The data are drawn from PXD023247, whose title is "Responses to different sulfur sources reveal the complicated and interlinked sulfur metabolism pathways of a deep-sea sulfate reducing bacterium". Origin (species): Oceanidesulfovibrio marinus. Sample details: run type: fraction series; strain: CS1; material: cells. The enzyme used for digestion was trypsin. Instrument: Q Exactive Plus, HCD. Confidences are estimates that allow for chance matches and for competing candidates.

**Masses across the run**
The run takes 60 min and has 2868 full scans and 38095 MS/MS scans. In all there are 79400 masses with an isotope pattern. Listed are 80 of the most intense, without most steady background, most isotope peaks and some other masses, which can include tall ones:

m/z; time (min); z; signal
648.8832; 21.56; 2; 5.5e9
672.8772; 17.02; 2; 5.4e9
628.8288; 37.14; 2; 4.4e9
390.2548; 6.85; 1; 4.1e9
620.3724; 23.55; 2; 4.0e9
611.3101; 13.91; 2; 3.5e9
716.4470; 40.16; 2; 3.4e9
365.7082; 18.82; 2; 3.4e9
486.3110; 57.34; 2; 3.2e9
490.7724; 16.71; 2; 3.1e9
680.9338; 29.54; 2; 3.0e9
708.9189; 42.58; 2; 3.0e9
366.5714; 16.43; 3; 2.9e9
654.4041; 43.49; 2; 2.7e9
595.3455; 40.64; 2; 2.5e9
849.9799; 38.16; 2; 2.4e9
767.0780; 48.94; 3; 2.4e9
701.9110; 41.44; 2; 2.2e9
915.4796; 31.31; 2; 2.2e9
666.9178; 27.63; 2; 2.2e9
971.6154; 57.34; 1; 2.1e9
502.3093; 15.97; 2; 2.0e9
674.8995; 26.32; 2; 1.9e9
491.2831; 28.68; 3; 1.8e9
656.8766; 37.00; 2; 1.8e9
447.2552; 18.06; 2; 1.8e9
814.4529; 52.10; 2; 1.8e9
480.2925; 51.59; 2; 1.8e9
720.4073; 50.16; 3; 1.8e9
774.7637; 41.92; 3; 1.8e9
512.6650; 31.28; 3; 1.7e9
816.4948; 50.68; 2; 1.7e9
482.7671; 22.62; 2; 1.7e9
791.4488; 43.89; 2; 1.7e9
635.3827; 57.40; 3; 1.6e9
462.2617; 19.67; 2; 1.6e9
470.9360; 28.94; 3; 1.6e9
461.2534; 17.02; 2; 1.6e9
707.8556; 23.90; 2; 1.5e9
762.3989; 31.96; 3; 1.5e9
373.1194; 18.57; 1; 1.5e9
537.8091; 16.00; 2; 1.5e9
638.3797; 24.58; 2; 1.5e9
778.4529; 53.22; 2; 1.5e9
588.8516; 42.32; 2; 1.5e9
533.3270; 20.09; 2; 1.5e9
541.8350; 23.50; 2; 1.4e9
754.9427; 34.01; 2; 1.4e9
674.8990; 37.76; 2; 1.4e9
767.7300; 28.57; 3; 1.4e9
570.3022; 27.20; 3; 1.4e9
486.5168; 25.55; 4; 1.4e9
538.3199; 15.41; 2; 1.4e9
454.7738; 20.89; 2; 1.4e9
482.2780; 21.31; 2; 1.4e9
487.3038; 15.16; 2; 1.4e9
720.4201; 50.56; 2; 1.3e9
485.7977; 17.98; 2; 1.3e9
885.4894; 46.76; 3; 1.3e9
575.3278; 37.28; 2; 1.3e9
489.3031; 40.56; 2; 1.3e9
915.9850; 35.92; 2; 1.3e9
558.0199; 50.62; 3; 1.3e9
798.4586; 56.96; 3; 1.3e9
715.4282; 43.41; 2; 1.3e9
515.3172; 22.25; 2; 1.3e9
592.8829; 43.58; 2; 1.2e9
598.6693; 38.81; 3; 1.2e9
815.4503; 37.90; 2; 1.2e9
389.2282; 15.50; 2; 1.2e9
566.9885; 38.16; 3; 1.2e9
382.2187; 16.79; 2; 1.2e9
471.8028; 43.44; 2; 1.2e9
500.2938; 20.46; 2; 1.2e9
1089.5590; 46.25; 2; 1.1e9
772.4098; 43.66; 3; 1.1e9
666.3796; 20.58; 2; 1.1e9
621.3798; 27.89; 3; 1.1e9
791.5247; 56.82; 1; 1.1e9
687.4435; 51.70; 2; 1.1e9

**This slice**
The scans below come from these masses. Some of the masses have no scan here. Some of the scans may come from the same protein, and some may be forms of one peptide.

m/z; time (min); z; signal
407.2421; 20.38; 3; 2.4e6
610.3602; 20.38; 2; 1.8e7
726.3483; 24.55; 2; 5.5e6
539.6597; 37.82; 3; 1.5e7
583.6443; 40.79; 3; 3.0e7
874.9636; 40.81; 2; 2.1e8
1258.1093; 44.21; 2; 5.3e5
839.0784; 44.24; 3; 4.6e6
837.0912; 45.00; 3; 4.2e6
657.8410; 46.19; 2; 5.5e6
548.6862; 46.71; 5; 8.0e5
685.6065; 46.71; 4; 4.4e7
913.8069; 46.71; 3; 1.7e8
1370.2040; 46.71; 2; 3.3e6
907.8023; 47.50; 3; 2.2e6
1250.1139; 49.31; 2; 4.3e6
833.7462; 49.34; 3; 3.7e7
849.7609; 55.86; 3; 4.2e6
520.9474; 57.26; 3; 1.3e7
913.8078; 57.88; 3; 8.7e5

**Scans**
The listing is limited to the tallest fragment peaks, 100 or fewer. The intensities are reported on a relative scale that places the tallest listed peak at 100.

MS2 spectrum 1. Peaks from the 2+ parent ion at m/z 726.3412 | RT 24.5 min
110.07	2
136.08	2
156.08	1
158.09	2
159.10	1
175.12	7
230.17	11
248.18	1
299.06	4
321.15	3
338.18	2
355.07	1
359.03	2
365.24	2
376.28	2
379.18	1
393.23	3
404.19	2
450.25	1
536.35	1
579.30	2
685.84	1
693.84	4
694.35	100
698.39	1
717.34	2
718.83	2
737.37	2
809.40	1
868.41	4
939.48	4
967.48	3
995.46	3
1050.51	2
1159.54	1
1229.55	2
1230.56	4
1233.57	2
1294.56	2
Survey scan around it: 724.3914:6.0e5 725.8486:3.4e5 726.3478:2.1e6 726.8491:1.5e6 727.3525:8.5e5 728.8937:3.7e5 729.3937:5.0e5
Likeliest peptide: [TMT6plex]-YGESAMVM[Oxidation]YR (90%)
Protein: Sugar ABC transporter substrate-binding protein (E8L03_11650, A0ABX6NKW4)
Peak assignments: imm. Y 136.08; y1-NH3 158.09; y1 175.12; whole tag 230.17; y2-NH3 321.15; y2 338.18; a1 365.24; b1 393.23; b2 450.25; b3 579.30; precursor-CH4SO²⁺ 694.35; precursor-H2O²⁺ 717.34; b5 737.37; y7-CH4SO 809.40; b6 868.41; a7 939.48; b7 967.48; y9-CH4SO 995.46; b8-CH4SO 1050.51

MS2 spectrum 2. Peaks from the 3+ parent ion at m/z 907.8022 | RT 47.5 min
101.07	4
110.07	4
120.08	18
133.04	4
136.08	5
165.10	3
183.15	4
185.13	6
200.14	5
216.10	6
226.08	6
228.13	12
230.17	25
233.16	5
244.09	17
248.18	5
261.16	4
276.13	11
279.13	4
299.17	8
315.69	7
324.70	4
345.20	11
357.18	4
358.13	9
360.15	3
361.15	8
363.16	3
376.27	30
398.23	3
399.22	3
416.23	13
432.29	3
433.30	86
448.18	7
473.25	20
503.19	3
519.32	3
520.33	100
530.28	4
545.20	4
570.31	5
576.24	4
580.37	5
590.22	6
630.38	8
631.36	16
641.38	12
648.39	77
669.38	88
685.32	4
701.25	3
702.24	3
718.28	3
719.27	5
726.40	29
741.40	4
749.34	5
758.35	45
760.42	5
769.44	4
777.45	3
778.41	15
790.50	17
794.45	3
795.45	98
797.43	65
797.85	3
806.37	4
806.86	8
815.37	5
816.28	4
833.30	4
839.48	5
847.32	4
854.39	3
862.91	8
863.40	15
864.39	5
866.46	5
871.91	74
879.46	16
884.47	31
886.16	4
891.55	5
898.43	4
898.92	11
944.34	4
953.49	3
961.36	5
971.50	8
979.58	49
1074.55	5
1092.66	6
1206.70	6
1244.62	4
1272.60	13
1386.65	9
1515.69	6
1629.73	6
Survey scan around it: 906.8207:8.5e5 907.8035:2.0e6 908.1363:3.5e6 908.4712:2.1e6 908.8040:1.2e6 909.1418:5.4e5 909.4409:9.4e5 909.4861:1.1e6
Likeliest peptide: [TMT6plex]-DAGPVGASSN[Ammonia-loss]GFNENLALFQSGK[TMT6plex] (70%); or something else (30%)
Protein: Sugar ABC transporter substrate-binding protein (E8L03_11650, A0ABX6NKW4), if the peptide is right
Peak assignments: imm. Q 101.07; imm. F 120.08; internal-LA 185.13; internal-NL-CO 200.14; internal-QS 216.10; internal-NE-H2O 226.08; internal-NL 228.13; whole tag 230.17; internal-LF-CO 233.16; internal-NE 244.09; internal-LF 261.16; internal-FQ 276.13; internal-NLA 299.17; y4-H2O²⁺ 315.69; y4²⁺ 324.70; b1 345.20; internal-ENL 357.18; internal-NEN 358.13; internal-FQS 363.16; y1 376.27; y5²⁺ 398.23; b2 416.23; y2 433.30; internal-GFNE 448.18; b3 473.25; y3 520.33; b4 570.31; y4-H2O 630.38; y4-NH3 631.36; a5 641.38; y4 648.39; b5 669.38; b6 726.40; a7 769.44; y5 795.45; b7 797.43; b8-H2O 866.46; b8 884.47; b9-H2O 953.49; b9 971.50; y7 979.58; y8 1092.66; y9 1206.70; b12 1272.60; b13 1386.65; b14 1515.69; b15 1629.73

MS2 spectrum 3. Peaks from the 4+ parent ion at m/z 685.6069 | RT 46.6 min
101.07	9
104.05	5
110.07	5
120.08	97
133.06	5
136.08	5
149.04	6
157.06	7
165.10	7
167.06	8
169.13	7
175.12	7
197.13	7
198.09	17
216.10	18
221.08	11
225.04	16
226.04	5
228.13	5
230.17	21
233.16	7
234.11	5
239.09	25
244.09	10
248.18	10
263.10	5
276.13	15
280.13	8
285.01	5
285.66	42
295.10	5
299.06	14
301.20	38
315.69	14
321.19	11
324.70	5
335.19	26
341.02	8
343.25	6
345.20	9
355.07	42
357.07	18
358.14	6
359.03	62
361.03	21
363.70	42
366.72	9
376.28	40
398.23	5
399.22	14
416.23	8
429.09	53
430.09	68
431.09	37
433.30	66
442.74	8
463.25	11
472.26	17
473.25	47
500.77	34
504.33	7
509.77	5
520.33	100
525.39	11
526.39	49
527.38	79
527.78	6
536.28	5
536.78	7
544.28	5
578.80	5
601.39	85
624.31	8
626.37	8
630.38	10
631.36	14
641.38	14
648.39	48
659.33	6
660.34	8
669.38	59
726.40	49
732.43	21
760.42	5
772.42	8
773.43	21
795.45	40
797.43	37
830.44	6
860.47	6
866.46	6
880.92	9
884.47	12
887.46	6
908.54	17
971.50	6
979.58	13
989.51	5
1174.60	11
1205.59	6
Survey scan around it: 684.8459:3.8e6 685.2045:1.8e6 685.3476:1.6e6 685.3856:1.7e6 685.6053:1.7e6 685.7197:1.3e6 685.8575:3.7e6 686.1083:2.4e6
Likeliest peptide: [TMT6plex]-DAGPVGASSN[Deamidated]GFNENLALFQSGK[TMT6plex] (60%); or [TMT6plex]-DAGPVGASSNGFN[Deamidated]ENLALFQSGK[TMT6plex] (15%); or [TMT6plex]-DAGPVGASSNGFNEN[Deamidated]LALFQSGK[TMT6plex] (10%)
Protein: Sugar ABC transporter substrate-binding protein (E8L03_11650, A0ABX6NKW4)
Peak assignments (top candidate): imm. Q 101.07; imm. F 120.08; internal-GAS-H2O 198.09; internal-GAS 216.10; internal-VGA 228.13; whole tag 230.17; y4-H2O²⁺ 315.69; y4²⁺ 324.70; b1 345.20; internal-NEN 358.14; y1 376.28; y5²⁺ 398.23; b2 416.23; y2 433.30; b3 473.25; y3 520.33; y4-H2O 630.38; y4-NH3 631.36; a5 641.38; y4 648.39; b5 669.38; b6 726.40; y5 795.45; b7 797.43; b8-H2O 866.46; b8 884.47; y6 908.54; b9 971.50; y7 979.58

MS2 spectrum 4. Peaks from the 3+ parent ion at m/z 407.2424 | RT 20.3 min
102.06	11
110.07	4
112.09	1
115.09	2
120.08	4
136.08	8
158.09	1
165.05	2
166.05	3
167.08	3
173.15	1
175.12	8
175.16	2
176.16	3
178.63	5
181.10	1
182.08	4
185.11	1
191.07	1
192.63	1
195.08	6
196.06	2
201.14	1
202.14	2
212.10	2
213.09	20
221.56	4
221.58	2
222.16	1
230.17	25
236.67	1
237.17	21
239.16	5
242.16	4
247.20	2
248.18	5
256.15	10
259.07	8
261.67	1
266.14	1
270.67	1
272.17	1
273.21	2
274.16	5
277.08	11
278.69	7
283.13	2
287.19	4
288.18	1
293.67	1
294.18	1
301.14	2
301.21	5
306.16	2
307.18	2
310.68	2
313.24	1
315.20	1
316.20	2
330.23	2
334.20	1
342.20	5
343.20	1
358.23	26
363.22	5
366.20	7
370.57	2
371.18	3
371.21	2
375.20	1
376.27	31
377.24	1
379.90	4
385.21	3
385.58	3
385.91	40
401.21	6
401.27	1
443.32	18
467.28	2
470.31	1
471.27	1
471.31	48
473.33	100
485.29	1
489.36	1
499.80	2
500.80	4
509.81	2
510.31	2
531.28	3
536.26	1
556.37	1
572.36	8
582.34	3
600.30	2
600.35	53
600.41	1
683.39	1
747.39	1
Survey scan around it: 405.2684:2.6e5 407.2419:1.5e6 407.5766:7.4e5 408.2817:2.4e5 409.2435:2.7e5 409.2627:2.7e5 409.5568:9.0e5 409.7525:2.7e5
Likeliest peptide: [TMT6plex]-AGLEM[Oxidation]PK[TMT6plex] (99%)
Protein: Sugar ABC transporter substrate-binding protein (E8L03_11650, A0ABX6NKW4)
Peak assignments: imm. E 102.06; whole tag 230.17; y2²⁺ 237.17; internal-EM[Oxidation]-H2O 259.07; a1 273.21; internal-EM[Oxidation] 277.08; y3-CH4SO²⁺ 278.69; b1 301.21; y3²⁺ 310.68; a2 330.23; b2 358.23; y4-H2O²⁺ 366.20; y1 376.27; precursor-CH4SO³⁺ 385.91; a3 443.32; b3 471.31; y2 473.33; y3-CH4SO 556.37; a4 572.36; b4-H2O 582.34; b4 600.35; b5-CH4SO 683.39; b5 747.39

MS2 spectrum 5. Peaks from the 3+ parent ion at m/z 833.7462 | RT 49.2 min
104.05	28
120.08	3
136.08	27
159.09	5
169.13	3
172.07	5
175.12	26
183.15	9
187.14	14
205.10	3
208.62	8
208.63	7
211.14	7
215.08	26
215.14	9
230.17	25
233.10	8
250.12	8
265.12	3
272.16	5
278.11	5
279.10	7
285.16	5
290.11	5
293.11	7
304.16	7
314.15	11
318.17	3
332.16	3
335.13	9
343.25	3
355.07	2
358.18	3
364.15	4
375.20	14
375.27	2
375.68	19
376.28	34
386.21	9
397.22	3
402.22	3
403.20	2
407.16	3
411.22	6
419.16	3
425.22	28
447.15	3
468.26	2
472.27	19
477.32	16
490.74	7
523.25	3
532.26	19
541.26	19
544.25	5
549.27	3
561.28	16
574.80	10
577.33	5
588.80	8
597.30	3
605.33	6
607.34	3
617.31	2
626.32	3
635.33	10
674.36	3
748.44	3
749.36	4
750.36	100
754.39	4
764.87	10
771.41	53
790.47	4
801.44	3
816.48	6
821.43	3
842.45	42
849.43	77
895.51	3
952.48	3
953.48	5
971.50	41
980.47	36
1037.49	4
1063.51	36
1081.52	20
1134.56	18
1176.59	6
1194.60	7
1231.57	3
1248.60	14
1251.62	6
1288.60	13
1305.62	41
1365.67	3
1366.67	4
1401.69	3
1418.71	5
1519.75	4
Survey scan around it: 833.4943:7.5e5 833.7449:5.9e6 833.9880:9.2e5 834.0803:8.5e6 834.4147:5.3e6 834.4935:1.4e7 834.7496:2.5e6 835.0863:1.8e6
Likeliest peptide: [TMT6plex]-GGQYDVMTIGNYEAPIWAER (99%)
Protein: Sugar ABC transporter substrate-binding protein (E8L03_11650, A0ABX6NKW4)
Peak assignments: imm. M 104.05; imm. Y 136.08; imm. W 159.09; internal-GN 172.07; y1 175.12; internal-PI-CO 183.15; internal-TI-CO 187.14; internal-MT-CO 205.10; internal-PI 211.14; internal-MT-H2O 215.08; internal-TI 215.14; whole tag 230.17; internal-MT 233.10; internal-NY-CO 250.12; internal-YE-CO 265.12; internal-TIG 272.16; internal-NY 278.11; internal-YD 279.10; internal-IGN 285.16; internal-YE 293.11; y2 304.16; internal-VMT-H2O 314.15; internal-VMT 332.16; internal-GNY 335.13; y3-NH3 358.18; internal-YEA 364.15; y3 375.20; y6²⁺ 386.21; internal-PIW 397.22; internal-MTIG 403.20; internal-QYD 407.16; internal-EAPI 411.22; internal-APIW 468.26; b3 472.27; y4-NH3 544.25; y4 561.28; internal-PIWAE 597.30; a4 607.34; b4 635.33; y5 674.36; b5 750.36; y6-NH3 754.39; y6 771.41; a6 821.43; y7 842.45; b6 849.43; a7 952.48; y8-H2O 953.48; y8 971.50; b7 980.47; b8-H2O 1063.51; b8 1081.52; y9 1134.56; b9-H2O 1176.59; b9 1194.60; y10-NH3 1231.57; y10 1248.60; b10 1251.62; y11-NH3 1288.60; y11 1305.62; b11 1365.67; b11 iso1 1366.67; y12-NH3 1401.69; y12 1418.71; y13 1519.75

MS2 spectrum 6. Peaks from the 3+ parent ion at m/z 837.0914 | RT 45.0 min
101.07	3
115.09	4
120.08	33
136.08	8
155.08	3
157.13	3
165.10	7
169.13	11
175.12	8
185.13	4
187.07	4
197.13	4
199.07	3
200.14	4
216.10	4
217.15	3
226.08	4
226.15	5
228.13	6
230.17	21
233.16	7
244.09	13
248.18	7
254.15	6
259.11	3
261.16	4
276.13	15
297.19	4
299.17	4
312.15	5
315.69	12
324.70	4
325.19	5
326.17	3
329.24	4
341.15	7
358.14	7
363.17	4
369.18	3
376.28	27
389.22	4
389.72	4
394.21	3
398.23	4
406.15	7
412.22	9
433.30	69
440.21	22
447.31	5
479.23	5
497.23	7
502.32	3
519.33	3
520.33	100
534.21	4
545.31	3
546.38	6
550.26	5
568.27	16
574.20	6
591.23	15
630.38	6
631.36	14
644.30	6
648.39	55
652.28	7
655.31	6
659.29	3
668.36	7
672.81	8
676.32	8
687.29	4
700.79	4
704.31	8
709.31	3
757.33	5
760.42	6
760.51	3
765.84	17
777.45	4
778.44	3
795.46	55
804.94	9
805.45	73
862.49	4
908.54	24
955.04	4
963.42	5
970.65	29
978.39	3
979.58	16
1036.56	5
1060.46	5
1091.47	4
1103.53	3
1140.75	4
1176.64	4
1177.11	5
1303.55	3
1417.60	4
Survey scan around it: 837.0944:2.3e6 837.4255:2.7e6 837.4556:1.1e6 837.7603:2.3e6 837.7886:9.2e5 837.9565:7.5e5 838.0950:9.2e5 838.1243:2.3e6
Likeliest peptide: DAGPVGASSNGFNENLALFQSGK[TMT6plex] (99%)
Protein: Sugar ABC transporter substrate-binding protein (E8L03_11650, A0ABX6NKW4)
Peak assignments: imm. Q 101.07; imm. F 120.08; internal-GP 155.08; internal-LA-CO 157.13; internal-PV-CO 169.13; internal-LA 185.13; b2 187.07; internal-PV 197.13; internal-NL-CO 200.14; a3 216.10; y2²⁺ 217.15; b3-H2O 226.08; internal-NL 228.13; whole tag 230.17; internal-LF-CO 233.16; b3 244.09; internal-GPV 254.15; internal-LF 261.16; internal-FQ 276.13; internal-NLA 299.17; y4-H2O²⁺ 315.69; y4²⁺ 324.70; internal-AGPV 325.19; b4 341.15; internal-NEN 358.14; internal-FQS 363.17; y1 376.28; y5-H2O²⁺ 389.22; y5-NH3²⁺ 389.72; y5²⁺ 398.23; a5 412.22; y2 433.30; b5 440.21; b6-H2O 479.23; b6 497.23; y3-H2O 502.32; y3 520.33; b7-H2O 550.26; b7 568.27; y4-H2O 630.38; y4-NH3 631.36; y4 648.39; b8 655.31; y5-H2O 777.45; y5 795.46; y6 908.54; y7 979.58; b12 1060.46; b14 1303.55; b15 1417.60

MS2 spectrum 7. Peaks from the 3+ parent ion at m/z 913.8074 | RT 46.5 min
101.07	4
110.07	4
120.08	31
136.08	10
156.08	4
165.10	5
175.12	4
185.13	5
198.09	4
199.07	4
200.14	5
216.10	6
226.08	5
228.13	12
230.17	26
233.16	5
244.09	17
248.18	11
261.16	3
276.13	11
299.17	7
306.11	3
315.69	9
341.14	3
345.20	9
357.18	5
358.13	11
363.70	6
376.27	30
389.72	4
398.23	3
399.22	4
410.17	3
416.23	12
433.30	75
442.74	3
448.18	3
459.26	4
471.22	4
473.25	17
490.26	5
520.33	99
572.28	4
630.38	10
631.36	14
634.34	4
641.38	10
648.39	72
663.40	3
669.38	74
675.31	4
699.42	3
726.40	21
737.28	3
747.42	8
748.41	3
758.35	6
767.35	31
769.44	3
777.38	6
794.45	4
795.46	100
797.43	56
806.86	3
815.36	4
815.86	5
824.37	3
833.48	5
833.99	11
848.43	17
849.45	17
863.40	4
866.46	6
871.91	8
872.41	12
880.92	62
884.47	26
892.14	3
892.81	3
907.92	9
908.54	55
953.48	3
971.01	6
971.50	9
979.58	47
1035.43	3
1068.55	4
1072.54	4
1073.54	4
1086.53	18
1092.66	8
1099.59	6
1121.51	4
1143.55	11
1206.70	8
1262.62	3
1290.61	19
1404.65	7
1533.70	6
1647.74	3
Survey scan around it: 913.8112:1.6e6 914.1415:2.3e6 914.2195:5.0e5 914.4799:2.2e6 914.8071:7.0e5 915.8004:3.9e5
Compared with scan 6, the neutral mass is about 230.15 Da heavier. Shared peaks include scan 6's y1, y2, y3, y4, y5, y5²⁺, y6 and y7. Shifted by that mass: that scan's b12 to 1290.61, b14 to 1533.70, b15 to 1647.74.
Likeliest peptide: [TMT6plex]-DAGPVGASSN[Deamidated]GFNENLALFQSGK[TMT6plex] (99%)
Protein: Sugar ABC transporter substrate-binding protein (E8L03_11650, A0ABX6NKW4)
Peak assignments: imm. Q 101.07; imm. F 120.08; internal-LA 185.13; internal-QS-H2O 198.09; internal-NL-CO 200.14; internal-QS 216.10; internal-NE-H2O 226.08; internal-NL 228.13; whole tag 230.17; internal-LF-CO 233.16; internal-NE 244.09; internal-LF 261.16; internal-FQ 276.13; internal-NLA 299.17; y4-H2O²⁺ 315.69; b1 345.20; internal-ENL 357.18; internal-NEN 358.13; y1 376.27; y5-NH3²⁺ 389.72; y5²⁺ 398.23; b2 416.23; y2 433.30; internal-GFNE 448.18; internal-NENL 471.22; b3 473.25; y3 520.33; y4-H2O 630.38; y4-NH3 631.36; a5 641.38; y4 648.39; b5 669.38; b6 726.40; a7 769.44; y5 795.46; b7 797.43; b8-H2O 866.46; b8 884.47; y6 908.54; b9-H2O 953.48; b9 971.50; y7 979.58; b10 1086.53; y8 1092.66; b11 1143.55; y9 1206.70; a12 1262.62; b12 1290.61; b13 1404.65; b14 1533.70; b15 1647.74

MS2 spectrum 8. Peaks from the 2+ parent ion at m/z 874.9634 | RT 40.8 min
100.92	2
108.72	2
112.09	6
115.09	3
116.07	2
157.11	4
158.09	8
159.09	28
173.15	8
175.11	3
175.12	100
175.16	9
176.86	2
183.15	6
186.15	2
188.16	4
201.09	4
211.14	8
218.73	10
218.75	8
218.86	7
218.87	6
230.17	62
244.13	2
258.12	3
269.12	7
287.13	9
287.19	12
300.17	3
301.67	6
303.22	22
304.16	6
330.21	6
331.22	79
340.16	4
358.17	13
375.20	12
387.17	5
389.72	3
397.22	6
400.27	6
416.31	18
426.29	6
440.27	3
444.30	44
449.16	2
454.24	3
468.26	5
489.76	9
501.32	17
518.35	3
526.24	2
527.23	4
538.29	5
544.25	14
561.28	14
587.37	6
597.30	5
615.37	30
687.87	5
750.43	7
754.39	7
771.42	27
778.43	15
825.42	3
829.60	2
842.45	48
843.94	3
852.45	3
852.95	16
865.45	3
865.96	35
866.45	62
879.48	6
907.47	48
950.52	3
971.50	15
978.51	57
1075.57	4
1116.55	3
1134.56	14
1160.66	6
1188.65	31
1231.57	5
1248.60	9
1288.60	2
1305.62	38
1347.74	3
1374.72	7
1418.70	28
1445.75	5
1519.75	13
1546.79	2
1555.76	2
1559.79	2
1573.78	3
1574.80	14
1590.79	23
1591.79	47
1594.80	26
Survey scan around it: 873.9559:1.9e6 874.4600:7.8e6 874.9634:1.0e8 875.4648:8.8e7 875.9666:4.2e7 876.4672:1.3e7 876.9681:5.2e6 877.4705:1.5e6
Compared with scan 5, this peptide measures about 750.30 Da lighter. Shared peaks include that scan's y4, y6, y7, y8, y9, y10, y11 and y12. Moved by the same mass: scan 5's b8 to 331.22 (b1 here), b9 to 444.30 (b2 here), b10 to 501.32 (b3 here), b11 to 615.37 (b4 here).
Likeliest peptide: [TMT6plex]-TIGNYEAPIWAER (99%)
Protein: Sugar ABC transporter substrate-binding protein (E8L03_11650, A0ABX6NKW4)
Peak assignments: imm. R-NH3 112.09; y1-H2O 157.11; y1-NH3 158.09; imm. W 159.09; y1 175.12; internal-PI-CO 183.15; internal-EA 201.09; internal-PI 211.14; whole tag 230.17; internal-WA 258.12; y2-NH3 287.13; a1 303.22; y2 304.16; b1 331.22; y3-NH3 358.17; y3 375.20; internal-WAE 387.17; internal-PIW 397.22; a2 416.31; b2-H2O 426.29; b2 444.30; internal-APIW 468.26; b3 501.32; y4-NH3 544.25; y4 561.28; a4 587.37; internal-PIWAE 597.30; b4 615.37; a5 750.43; y6-NH3 754.39; y6 771.42; b5 778.43; y7-NH3 825.42; y7 842.45; precursor-H2O²⁺ 865.96; precursor-NH3²⁺ 866.45; a6 879.48; b6 907.47; a7 950.52; y8 971.50; b7 978.51; b8 1075.57; y9-H2O 1116.55; y9 1134.56; a9 1160.66; b9 1188.65; y10-NH3 1231.57; y10 1248.60; y11-NH3 1288.60; y11 1305.62; b10 1374.72; y12 1418.70; b11 1445.75; b12 1574.80

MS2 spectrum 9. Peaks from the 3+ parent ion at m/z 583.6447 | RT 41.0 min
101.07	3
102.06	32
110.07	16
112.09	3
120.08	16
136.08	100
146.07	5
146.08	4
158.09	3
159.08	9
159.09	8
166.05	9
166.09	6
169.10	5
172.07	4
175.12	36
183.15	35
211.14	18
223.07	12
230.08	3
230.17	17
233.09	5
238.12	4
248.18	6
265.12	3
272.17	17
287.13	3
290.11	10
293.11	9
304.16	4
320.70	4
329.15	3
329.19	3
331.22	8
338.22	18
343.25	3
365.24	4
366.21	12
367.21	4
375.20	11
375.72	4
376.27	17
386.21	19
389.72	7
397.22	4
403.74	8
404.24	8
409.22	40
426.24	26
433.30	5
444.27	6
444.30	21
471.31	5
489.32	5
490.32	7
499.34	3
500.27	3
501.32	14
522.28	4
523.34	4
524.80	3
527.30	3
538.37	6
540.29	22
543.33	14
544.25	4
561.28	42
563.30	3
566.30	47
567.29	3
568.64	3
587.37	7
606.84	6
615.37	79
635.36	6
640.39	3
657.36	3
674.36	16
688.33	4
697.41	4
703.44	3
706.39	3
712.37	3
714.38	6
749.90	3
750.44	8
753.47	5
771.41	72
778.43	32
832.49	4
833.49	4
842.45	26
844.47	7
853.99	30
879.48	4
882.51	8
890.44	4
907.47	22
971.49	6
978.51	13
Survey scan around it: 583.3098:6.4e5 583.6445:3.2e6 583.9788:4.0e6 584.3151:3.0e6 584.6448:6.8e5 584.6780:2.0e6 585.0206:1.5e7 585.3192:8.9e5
The same neutral mass as scan 8, in a different charge state and at about the same time. The peaks in common include that scan's b7, y1, y2, y3, y4, y6, y7 and y8.
Likeliest peptide: [TMT6plex]-TIGNYEAPIWAER (99%)
Protein: Sugar ABC transporter substrate-binding protein (E8L03_11650, A0ABX6NKW4)
Peak assignments: imm. E 102.06; imm. R-NH3 112.09; imm. Y 136.08; y1-NH3 158.09; imm. W 159.09; internal-AP 169.10; internal-GN 172.07; y1 175.12; internal-PI-CO 183.15; internal-PI 211.14; whole tag 230.17; internal-YE-CO 265.12; y2-NH3 287.13; internal-YE 293.11; y2 304.16; b1 331.22; y3 375.20; y6²⁺ 386.21; internal-PIW 397.22; b2 444.30; b3 501.32; y4-NH3 544.25; y4 561.28; a4 587.37; b4 615.37; y5 674.36; a5 750.44; y6 771.41; b5 778.43; y7 842.45; a6 879.48; b6-NH3 890.44; b6 907.47; y8 971.49; b7 978.51

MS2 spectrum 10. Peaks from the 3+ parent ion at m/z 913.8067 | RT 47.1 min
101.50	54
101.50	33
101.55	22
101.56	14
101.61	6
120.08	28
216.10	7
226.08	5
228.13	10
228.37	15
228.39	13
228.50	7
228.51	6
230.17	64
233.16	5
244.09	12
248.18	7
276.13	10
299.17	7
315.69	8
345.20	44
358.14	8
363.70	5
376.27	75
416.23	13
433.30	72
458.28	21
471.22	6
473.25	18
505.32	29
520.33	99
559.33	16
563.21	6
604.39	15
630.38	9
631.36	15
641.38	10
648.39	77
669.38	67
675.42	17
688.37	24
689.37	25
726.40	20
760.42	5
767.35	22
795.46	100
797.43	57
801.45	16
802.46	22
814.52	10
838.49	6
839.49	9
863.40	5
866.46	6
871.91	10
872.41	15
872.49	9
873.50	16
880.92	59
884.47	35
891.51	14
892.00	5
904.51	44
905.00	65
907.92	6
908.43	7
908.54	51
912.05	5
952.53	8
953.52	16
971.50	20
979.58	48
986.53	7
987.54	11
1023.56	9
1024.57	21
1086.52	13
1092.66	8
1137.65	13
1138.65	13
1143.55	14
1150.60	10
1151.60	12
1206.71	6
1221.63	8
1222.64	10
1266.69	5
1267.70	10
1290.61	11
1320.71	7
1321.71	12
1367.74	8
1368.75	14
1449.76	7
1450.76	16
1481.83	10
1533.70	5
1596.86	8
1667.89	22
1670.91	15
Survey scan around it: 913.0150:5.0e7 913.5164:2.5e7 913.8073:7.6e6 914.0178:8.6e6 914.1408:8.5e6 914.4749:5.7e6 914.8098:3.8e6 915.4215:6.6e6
Same precursor as scan 7. Recurring here: that scan's y2, y3, y4, y5, y6, y7, y8 and y9.
Likeliest peptide: [TMT6plex]-DAGPVGASSN[Deamidated]GFNENLALFQSGK[TMT6plex] (99%)
Protein: Sugar ABC transporter substrate-binding protein (E8L03_11650, A0ABX6NKW4)
Peak assignments: imm. F 120.08; internal-QS 216.10; internal-NE-H2O 226.08; internal-NL 228.13; whole tag 230.17; internal-NE 244.09; internal-FQ 276.13; internal-NLA 299.17; y4-H2O²⁺ 315.69; b1 345.20; internal-NEN 358.14; y1 376.27; b2 416.23; y2 433.30; internal-NENL 471.22; b3 473.25; y3 520.33; y4-H2O 630.38; y4-NH3 631.36; a5 641.38; y4 648.39; b5 669.38; b6 726.40; y5 795.46; b7 797.43; b8-H2O 866.46; b8 884.47; y6-NH3 891.51; y6 908.54; b9 971.50; y7 979.58; b10 1086.52; y8 1092.66; b11 1143.55; y9 1206.71; b12 1290.61; b14 1533.70; y12 1596.86

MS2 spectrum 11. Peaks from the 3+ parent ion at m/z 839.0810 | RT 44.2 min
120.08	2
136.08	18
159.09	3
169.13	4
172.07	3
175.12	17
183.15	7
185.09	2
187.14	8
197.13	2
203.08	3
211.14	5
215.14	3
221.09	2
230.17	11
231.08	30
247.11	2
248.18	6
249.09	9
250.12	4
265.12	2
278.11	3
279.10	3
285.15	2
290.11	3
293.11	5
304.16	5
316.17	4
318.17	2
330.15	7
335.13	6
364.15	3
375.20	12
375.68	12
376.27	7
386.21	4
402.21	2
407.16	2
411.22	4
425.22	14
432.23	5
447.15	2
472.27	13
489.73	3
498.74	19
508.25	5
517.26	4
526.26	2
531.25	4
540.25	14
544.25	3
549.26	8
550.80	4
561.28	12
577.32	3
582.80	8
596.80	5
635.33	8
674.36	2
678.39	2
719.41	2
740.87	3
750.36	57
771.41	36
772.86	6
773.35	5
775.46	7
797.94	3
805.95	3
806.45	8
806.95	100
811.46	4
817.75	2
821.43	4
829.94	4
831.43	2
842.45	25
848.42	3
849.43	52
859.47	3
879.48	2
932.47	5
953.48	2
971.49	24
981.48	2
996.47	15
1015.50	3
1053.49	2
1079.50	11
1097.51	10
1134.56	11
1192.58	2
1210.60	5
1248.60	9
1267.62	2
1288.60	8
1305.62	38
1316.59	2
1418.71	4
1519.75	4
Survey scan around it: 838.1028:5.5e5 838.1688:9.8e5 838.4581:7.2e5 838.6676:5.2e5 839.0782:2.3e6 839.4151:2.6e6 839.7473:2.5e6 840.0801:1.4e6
Relative to scan 5, the neutral mass is about 16.00 Da heavier. Shared peaks include that scan's y6²⁺, y7, y8, y9, y10, y11, y12 and y13. Shifted by that mass: scan 5's b7 to 996.47, b8 to 1097.51, b9 to 1210.60, b10 to 1267.62.
Likeliest peptide: [TMT6plex]-GGQYDVM[Oxidation]TIGNYEAPIWAER (99%)
Protein: Sugar ABC transporter substrate-binding protein (E8L03_11650, A0ABX6NKW4)
Peak assignments: imm. Y 136.08; imm. W 159.09; internal-GN 172.07; y1 175.12; internal-PI-CO 183.15; internal-TI-CO 187.14; internal-TI-H2O 197.13; internal-PI 211.14; internal-TI 215.14; internal-M[Oxidation]T-CO 221.09; whole tag 230.17; internal-M[Oxidation]T-H2O 231.08; internal-VM[Oxidation] 247.11; internal-M[Oxidation]T 249.09; internal-NY-CO 250.12; internal-YE-CO 265.12; internal-NY 278.11; internal-YD 279.10; internal-IGN 285.15; internal-YE 293.11; y2 304.16; internal-GNY 335.13; internal-YEA 364.15; y3 375.20; y6²⁺ 386.21; internal-QYD 407.16; internal-EAPI 411.22; b3 472.27; y4-NH3 544.25; y4 561.28; b4 635.33; y5 674.36; b5 750.36; y6 771.41; a6 821.43; y7 842.45; b6 849.43; b7-CH4SO 932.47; y8-H2O 953.48; y8 971.49; b7 996.47; b8-H2O 1079.50; b8 1097.51; y9 1134.56; b9-H2O 1192.58; b9 1210.60; y10 1248.60; b10 1267.62; y11-NH3 1288.60; y11 1305.62; y12 1418.71; y13 1519.75

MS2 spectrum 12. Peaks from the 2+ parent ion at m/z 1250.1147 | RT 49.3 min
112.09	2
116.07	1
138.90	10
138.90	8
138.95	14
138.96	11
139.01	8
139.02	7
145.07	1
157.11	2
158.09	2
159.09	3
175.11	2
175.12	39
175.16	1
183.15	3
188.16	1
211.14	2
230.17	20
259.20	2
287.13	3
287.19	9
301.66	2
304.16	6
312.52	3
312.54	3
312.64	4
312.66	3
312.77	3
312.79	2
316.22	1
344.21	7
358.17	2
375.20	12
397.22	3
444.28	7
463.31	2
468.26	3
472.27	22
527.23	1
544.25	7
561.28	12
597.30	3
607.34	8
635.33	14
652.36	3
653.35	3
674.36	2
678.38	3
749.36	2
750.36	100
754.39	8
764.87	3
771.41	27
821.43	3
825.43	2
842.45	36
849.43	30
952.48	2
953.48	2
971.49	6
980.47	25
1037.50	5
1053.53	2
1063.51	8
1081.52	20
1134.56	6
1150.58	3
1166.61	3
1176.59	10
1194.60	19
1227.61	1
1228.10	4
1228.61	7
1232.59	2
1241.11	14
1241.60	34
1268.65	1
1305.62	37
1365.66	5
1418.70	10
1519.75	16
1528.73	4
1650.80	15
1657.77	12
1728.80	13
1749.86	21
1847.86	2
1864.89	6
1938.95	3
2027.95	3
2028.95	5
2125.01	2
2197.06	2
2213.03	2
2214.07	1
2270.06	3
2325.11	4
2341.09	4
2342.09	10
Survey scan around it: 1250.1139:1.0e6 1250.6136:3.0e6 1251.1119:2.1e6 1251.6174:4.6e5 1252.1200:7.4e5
The same neutral mass as scan 5, in a different charge state and at about the same time. Recurring here: that scan's y5, y6, y7, y8, y9, y11, y12 and y13.
Likeliest peptide: [TMT6plex]-GGQYDVMTIGNYEAPIWAER (99%)
Protein: Sugar ABC transporter substrate-binding protein (E8L03_11650, A0ABX6NKW4)
Peak assignments: imm. R-NH3 112.09; y1-H2O 157.11; y1-NH3 158.09; imm. W 159.09; y1 175.12; internal-PI-CO 183.15; internal-PI 211.14; whole tag 230.17; a1 259.20; y2-NH3 287.13; b1 287.19; y2 304.16; a2 316.22; b2 344.21; y3-NH3 358.17; y3 375.20; internal-PIW 397.22; a3 444.28; internal-APIW 468.26; b3 472.27; y4-NH3 544.25; y4 561.28; internal-PIWAE 597.30; a4 607.34; b4 635.33; y5 674.36; b5 750.36; y6-NH3 754.39; y6 771.41; a6 821.43; y7-NH3 825.43; y7 842.45; b6 849.43; a7 952.48; y8-H2O 953.48; y8 971.49; b7 980.47; a8 1053.53; b8-H2O 1063.51; b8 1081.52; y9 1134.56; a9 1166.61; b9-H2O 1176.59; b9 1194.60; precursor-H2O²⁺ 1241.11; precursor-NH3²⁺ 1241.60; y11 1305.62; b11 1365.66; y12 1418.70; y13 1519.75; b12 1528.73; y14 1650.80; b13 1657.77; b14 1728.80; y15 1749.86; y16-NH3 1847.86; y16 1864.89; b16 1938.95; y17 2027.95; y17 iso1 2028.95; b17 2125.01; y19 2213.03; b19 2325.11

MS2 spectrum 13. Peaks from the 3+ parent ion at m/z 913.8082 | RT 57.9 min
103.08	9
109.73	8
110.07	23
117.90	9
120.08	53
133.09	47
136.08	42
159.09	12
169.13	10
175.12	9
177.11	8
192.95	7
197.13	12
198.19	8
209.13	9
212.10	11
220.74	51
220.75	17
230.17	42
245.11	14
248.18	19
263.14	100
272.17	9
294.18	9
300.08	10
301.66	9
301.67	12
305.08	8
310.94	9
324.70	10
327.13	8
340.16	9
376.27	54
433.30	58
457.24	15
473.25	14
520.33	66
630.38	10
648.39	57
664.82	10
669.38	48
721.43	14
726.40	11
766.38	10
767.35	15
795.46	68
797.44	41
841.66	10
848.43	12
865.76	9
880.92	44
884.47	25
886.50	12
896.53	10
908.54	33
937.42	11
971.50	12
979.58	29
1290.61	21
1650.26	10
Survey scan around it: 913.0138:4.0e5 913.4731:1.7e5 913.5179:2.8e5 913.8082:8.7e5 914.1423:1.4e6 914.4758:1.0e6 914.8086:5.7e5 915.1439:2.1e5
The same precursor as scan 7, but 11 min later. The peaks in common include that scan's b12, y1, y2, y3, y4, y5, y6 and y7.
Likeliest peptide: [TMT6plex]-DAGPVGASSN[Deamidated]GFNENLALFQSGK[TMT6plex] (90%)
Protein: Sugar ABC transporter substrate-binding protein (E8L03_11650, A0ABX6NKW4)
Peak assignments: imm. F 120.08; internal-PV-CO 169.13; internal-PV 197.13; whole tag 230.17; y4²⁺ 324.70; y1 376.27; y2 433.30; b3 473.25; y3 520.33; y4-H2O 630.38; y4 648.39; b5 669.38; b6 726.40; y5 795.46; b7 797.44; b8 884.47; y6 908.54; b9 971.50; y7 979.58; b12 1290.61

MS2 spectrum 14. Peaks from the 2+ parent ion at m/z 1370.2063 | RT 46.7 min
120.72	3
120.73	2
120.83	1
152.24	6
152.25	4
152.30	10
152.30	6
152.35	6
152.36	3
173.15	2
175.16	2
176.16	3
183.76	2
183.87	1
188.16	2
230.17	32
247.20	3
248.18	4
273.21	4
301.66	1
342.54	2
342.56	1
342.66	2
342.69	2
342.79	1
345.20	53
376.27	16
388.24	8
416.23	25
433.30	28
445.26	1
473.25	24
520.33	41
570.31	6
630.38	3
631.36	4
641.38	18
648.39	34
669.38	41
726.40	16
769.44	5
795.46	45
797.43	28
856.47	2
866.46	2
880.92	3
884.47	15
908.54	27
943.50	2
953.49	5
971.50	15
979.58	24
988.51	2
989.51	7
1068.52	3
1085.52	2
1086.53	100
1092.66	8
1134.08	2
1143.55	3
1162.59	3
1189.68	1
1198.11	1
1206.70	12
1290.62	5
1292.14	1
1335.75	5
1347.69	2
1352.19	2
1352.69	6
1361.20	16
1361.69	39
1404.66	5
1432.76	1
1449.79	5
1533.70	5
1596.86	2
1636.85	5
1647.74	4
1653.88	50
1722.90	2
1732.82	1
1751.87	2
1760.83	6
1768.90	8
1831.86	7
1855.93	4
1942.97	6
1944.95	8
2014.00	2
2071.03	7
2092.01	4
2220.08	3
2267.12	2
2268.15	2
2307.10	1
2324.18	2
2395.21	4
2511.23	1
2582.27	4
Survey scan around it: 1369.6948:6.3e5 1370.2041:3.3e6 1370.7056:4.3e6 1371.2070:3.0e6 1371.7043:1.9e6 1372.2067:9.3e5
Same neutral mass as scan 10, in a different charge state and at about the same time. Shared peaks include scan 10's y3, y4, y5, y6, y7, y8, y9 and y12.
Likeliest peptide: [TMT6plex]-DAGPVGASSN[Deamidated]GFNENLALFQSGK[TMT6plex] (99%)
Protein: Sugar ABC transporter substrate-binding protein (E8L03_11650, A0ABX6NKW4)
Peak assignments: whole tag 230.17; b1 345.20; y1 376.27; a2 388.24; b2 416.23; y2 433.30; a3 445.26; b3 473.25; y3 520.33; b4 570.31; y4-H2O 630.38; y4-NH3 631.36; a5 641.38; y4 648.39; b5 669.38; b6 726.40; a7 769.44; y5 795.46; b7 797.43; a8 856.47; b8-H2O 866.46; b8 884.47; y6 908.54; a9 943.50; b9-H2O 953.49; b9 971.50; y7 979.58; b10-H2O 1068.52; b10 1086.53; y8 1092.66; y20²⁺ 1134.08; b11 1143.55; y21²⁺ 1162.59; y9-NH3 1189.68; y22²⁺ 1198.11; y9 1206.70; b12 1290.62; y10 1335.75; precursor-H2O²⁺ 1361.20; precursor-NH3²⁺ 1361.69; b13 1404.66; y11-NH3 1432.76; y11 1449.79; b14 1533.70; y12 1596.86; y13-NH3 1636.85; b15 1647.74; y13 1653.88; a16 1732.82; y14-NH3 1751.87; b16 1760.83; y14 1768.90; b17 1831.86; y15 1855.93; y16 1942.97; b18 1944.95; y17 2014.00; y18 2071.03; b19 2092.01; b20 2220.08; b21 2307.10; y21 2324.18; y22 2395.21

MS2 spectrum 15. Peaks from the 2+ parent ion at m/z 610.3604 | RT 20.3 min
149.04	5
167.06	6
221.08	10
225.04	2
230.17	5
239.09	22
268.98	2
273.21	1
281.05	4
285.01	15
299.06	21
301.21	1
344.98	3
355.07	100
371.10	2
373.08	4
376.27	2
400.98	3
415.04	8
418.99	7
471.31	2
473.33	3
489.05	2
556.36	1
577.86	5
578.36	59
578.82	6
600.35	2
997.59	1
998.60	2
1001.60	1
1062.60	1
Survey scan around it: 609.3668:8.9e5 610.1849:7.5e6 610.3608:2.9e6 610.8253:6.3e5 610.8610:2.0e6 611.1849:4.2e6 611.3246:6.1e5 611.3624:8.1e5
Same neutral mass as scan 4, at another charge and at about the same time. The peaks in common include that scan's b1, b3, b4, y1 and y2.
Likeliest peptide: [TMT6plex]-AGLEM[Oxidation]PK[TMT6plex] (90%)
Protein: Sugar ABC transporter substrate-binding protein (E8L03_11650, A0ABX6NKW4)
Peak assignments: whole tag 230.17; a1 273.21; b1 301.21; y1 376.27; b3 471.31; y2 473.33; y3-CH4SO 556.36; precursor-CH4SO²⁺ 578.36; b4 600.35

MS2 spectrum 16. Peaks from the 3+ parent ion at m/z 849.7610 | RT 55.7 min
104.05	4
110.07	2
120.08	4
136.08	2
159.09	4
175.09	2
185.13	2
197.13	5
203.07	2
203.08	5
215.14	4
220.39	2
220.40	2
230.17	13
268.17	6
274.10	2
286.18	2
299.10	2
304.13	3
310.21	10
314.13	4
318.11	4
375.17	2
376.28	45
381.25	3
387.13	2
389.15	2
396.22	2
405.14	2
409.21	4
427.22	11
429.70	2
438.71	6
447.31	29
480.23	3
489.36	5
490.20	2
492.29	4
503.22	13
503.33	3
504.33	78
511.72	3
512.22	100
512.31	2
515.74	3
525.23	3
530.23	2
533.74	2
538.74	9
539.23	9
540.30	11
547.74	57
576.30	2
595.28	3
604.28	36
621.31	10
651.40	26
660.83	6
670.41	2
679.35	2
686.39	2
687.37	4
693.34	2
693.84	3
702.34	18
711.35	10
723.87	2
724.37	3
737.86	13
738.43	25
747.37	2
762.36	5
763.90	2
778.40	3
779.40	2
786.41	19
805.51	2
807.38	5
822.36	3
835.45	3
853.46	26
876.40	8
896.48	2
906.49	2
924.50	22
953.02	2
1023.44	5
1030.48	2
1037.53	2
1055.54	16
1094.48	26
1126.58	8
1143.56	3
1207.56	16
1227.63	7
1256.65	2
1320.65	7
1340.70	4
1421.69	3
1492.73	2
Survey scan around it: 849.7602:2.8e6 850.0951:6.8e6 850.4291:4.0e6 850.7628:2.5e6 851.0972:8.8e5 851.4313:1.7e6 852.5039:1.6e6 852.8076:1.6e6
Likeliest peptide: [TMT6plex]-AGW[Dioxidation]GENM[Oxidation]ALLTAMADSFGAK[TMT6plex] (85%); or something else (15%)
Protein: Sugar ABC transporter substrate-binding protein (E8L03_11650, A0ABX6NKW4)
Peak assignments: imm. M 104.05; imm. F 120.08; imm. W 159.09; internal-AM-CO 175.09; internal-AL 185.13; internal-LT-H2O 197.13; internal-DS 203.07; internal-AM 203.08; internal-LT 215.14; whole tag 230.17; internal-LTA-H2O 268.17; internal-ADS 274.10; internal-LTA 286.18; internal-TAM 304.13; internal-MAD 318.11; internal-TAMA 375.17; y1 376.28; internal-W[Dioxidation]GE-H2O 387.13; internal-AMAD 389.15; internal-W[Dioxidation]GE 405.14; y2 447.31; y3 504.33; b3 576.30; y4 651.40; y5 738.43; b5 762.36; y6-H2O 835.45; y6 853.46; b6 876.40; y7-H2O 906.49; y7 924.50; b7 1023.44; b8-CH4SO 1030.48; y8-H2O 1037.53; y8 1055.54; b8 1094.48; y9 1126.58; b9-CH4SO 1143.56; b9 1207.56; y10 1227.63; b10-CH4SO 1256.65; b10 1320.65; y11 1340.70; b11 1421.69; b12 1492.73

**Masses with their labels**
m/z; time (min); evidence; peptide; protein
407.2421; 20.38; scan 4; [TMT6plex]-AGLEM[Oxidation]PK[TMT6plex]; Sugar ABC transporter substrate-binding protein (A0ABX6NKW4)
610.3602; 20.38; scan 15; [TMT6plex]-AGLEM[Oxidation]PK[TMT6plex]; Sugar ABC transporter substrate-binding protein (A0ABX6NKW4)
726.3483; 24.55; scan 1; [TMT6plex]-YGESAMVM[Oxidation]YR; Sugar ABC transporter substrate-binding protein (A0ABX6NKW4)
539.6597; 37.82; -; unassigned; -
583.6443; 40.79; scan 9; [TMT6plex]-TIGNYEAPIWAER; Sugar ABC transporter substrate-binding protein (A0ABX6NKW4)
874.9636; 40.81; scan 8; [TMT6plex]-TIGNYEAPIWAER; Sugar ABC transporter substrate-binding protein (A0ABX6NKW4)
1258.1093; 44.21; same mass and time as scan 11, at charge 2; [TMT6plex]-GGQYDVM[Oxidation]TIGNYEAPIWAER; Sugar ABC transporter substrate-binding protein (A0ABX6NKW4)
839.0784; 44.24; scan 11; [TMT6plex]-GGQYDVM[Oxidation]TIGNYEAPIWAER; Sugar ABC transporter substrate-binding protein (A0ABX6NKW4)
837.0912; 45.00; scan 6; DAGPVGASSNGFNENLALFQSGK[TMT6plex]; Sugar ABC transporter substrate-binding protein (A0ABX6NKW4)
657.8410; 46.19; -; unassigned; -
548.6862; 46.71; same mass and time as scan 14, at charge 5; [TMT6plex]-DAGPVGASSN[Deamidated]GFNENLALFQSGK[TMT6plex]; Sugar ABC transporter substrate-binding protein (A0ABX6NKW4)
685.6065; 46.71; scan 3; [TMT6plex]-DAGPVGASSN[Deamidated]GFNENLALFQSGK[TMT6plex] (uncertain); Sugar ABC transporter substrate-binding protein (A0ABX6NKW4)
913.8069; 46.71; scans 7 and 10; [TMT6plex]-DAGPVGASSN[Deamidated]GFNENLALFQSGK[TMT6plex]; Sugar ABC transporter substrate-binding protein (A0ABX6NKW4)
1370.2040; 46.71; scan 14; [TMT6plex]-DAGPVGASSN[Deamidated]GFNENLALFQSGK[TMT6plex]; Sugar ABC transporter substrate-binding protein (A0ABX6NKW4)
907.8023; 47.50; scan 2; [TMT6plex]-DAGPVGASSN[Ammonia-loss]GFNENLALFQSGK[TMT6plex] (uncertain); Sugar ABC transporter substrate-binding protein (A0ABX6NKW4), if the peptide is right
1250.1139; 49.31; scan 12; [TMT6plex]-GGQYDVMTIGNYEAPIWAER; Sugar ABC transporter substrate-binding protein (A0ABX6NKW4)
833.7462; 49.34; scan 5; [TMT6plex]-GGQYDVMTIGNYEAPIWAER; Sugar ABC transporter substrate-binding protein (A0ABX6NKW4)
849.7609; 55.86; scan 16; [TMT6plex]-AGW[Dioxidation]GENM[Oxidation]ALLTAMADSFGAK[TMT6plex]; Sugar ABC transporter substrate-binding protein (A0ABX6NKW4)
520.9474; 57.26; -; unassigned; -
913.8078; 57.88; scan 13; [TMT6plex]-DAGPVGASSN[Deamidated]GFNENLALFQSGK[TMT6plex]; Sugar ABC transporter substrate-binding protein (A0ABX6NKW4)

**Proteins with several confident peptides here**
- Scans 1, 3, 4, 5, 6, 7, 8, 9, 10, 11, 12, 13, 14, 15 and 16: 6 peptides of Sugar ABC transporter substrate-binding protein (E8L03_11650, A0ABX6NKW4). These scans cover residues 66-85, 123-132, 139-145, 175-194 and 222-244 of its 426 residues. Scan 2 may belong here too.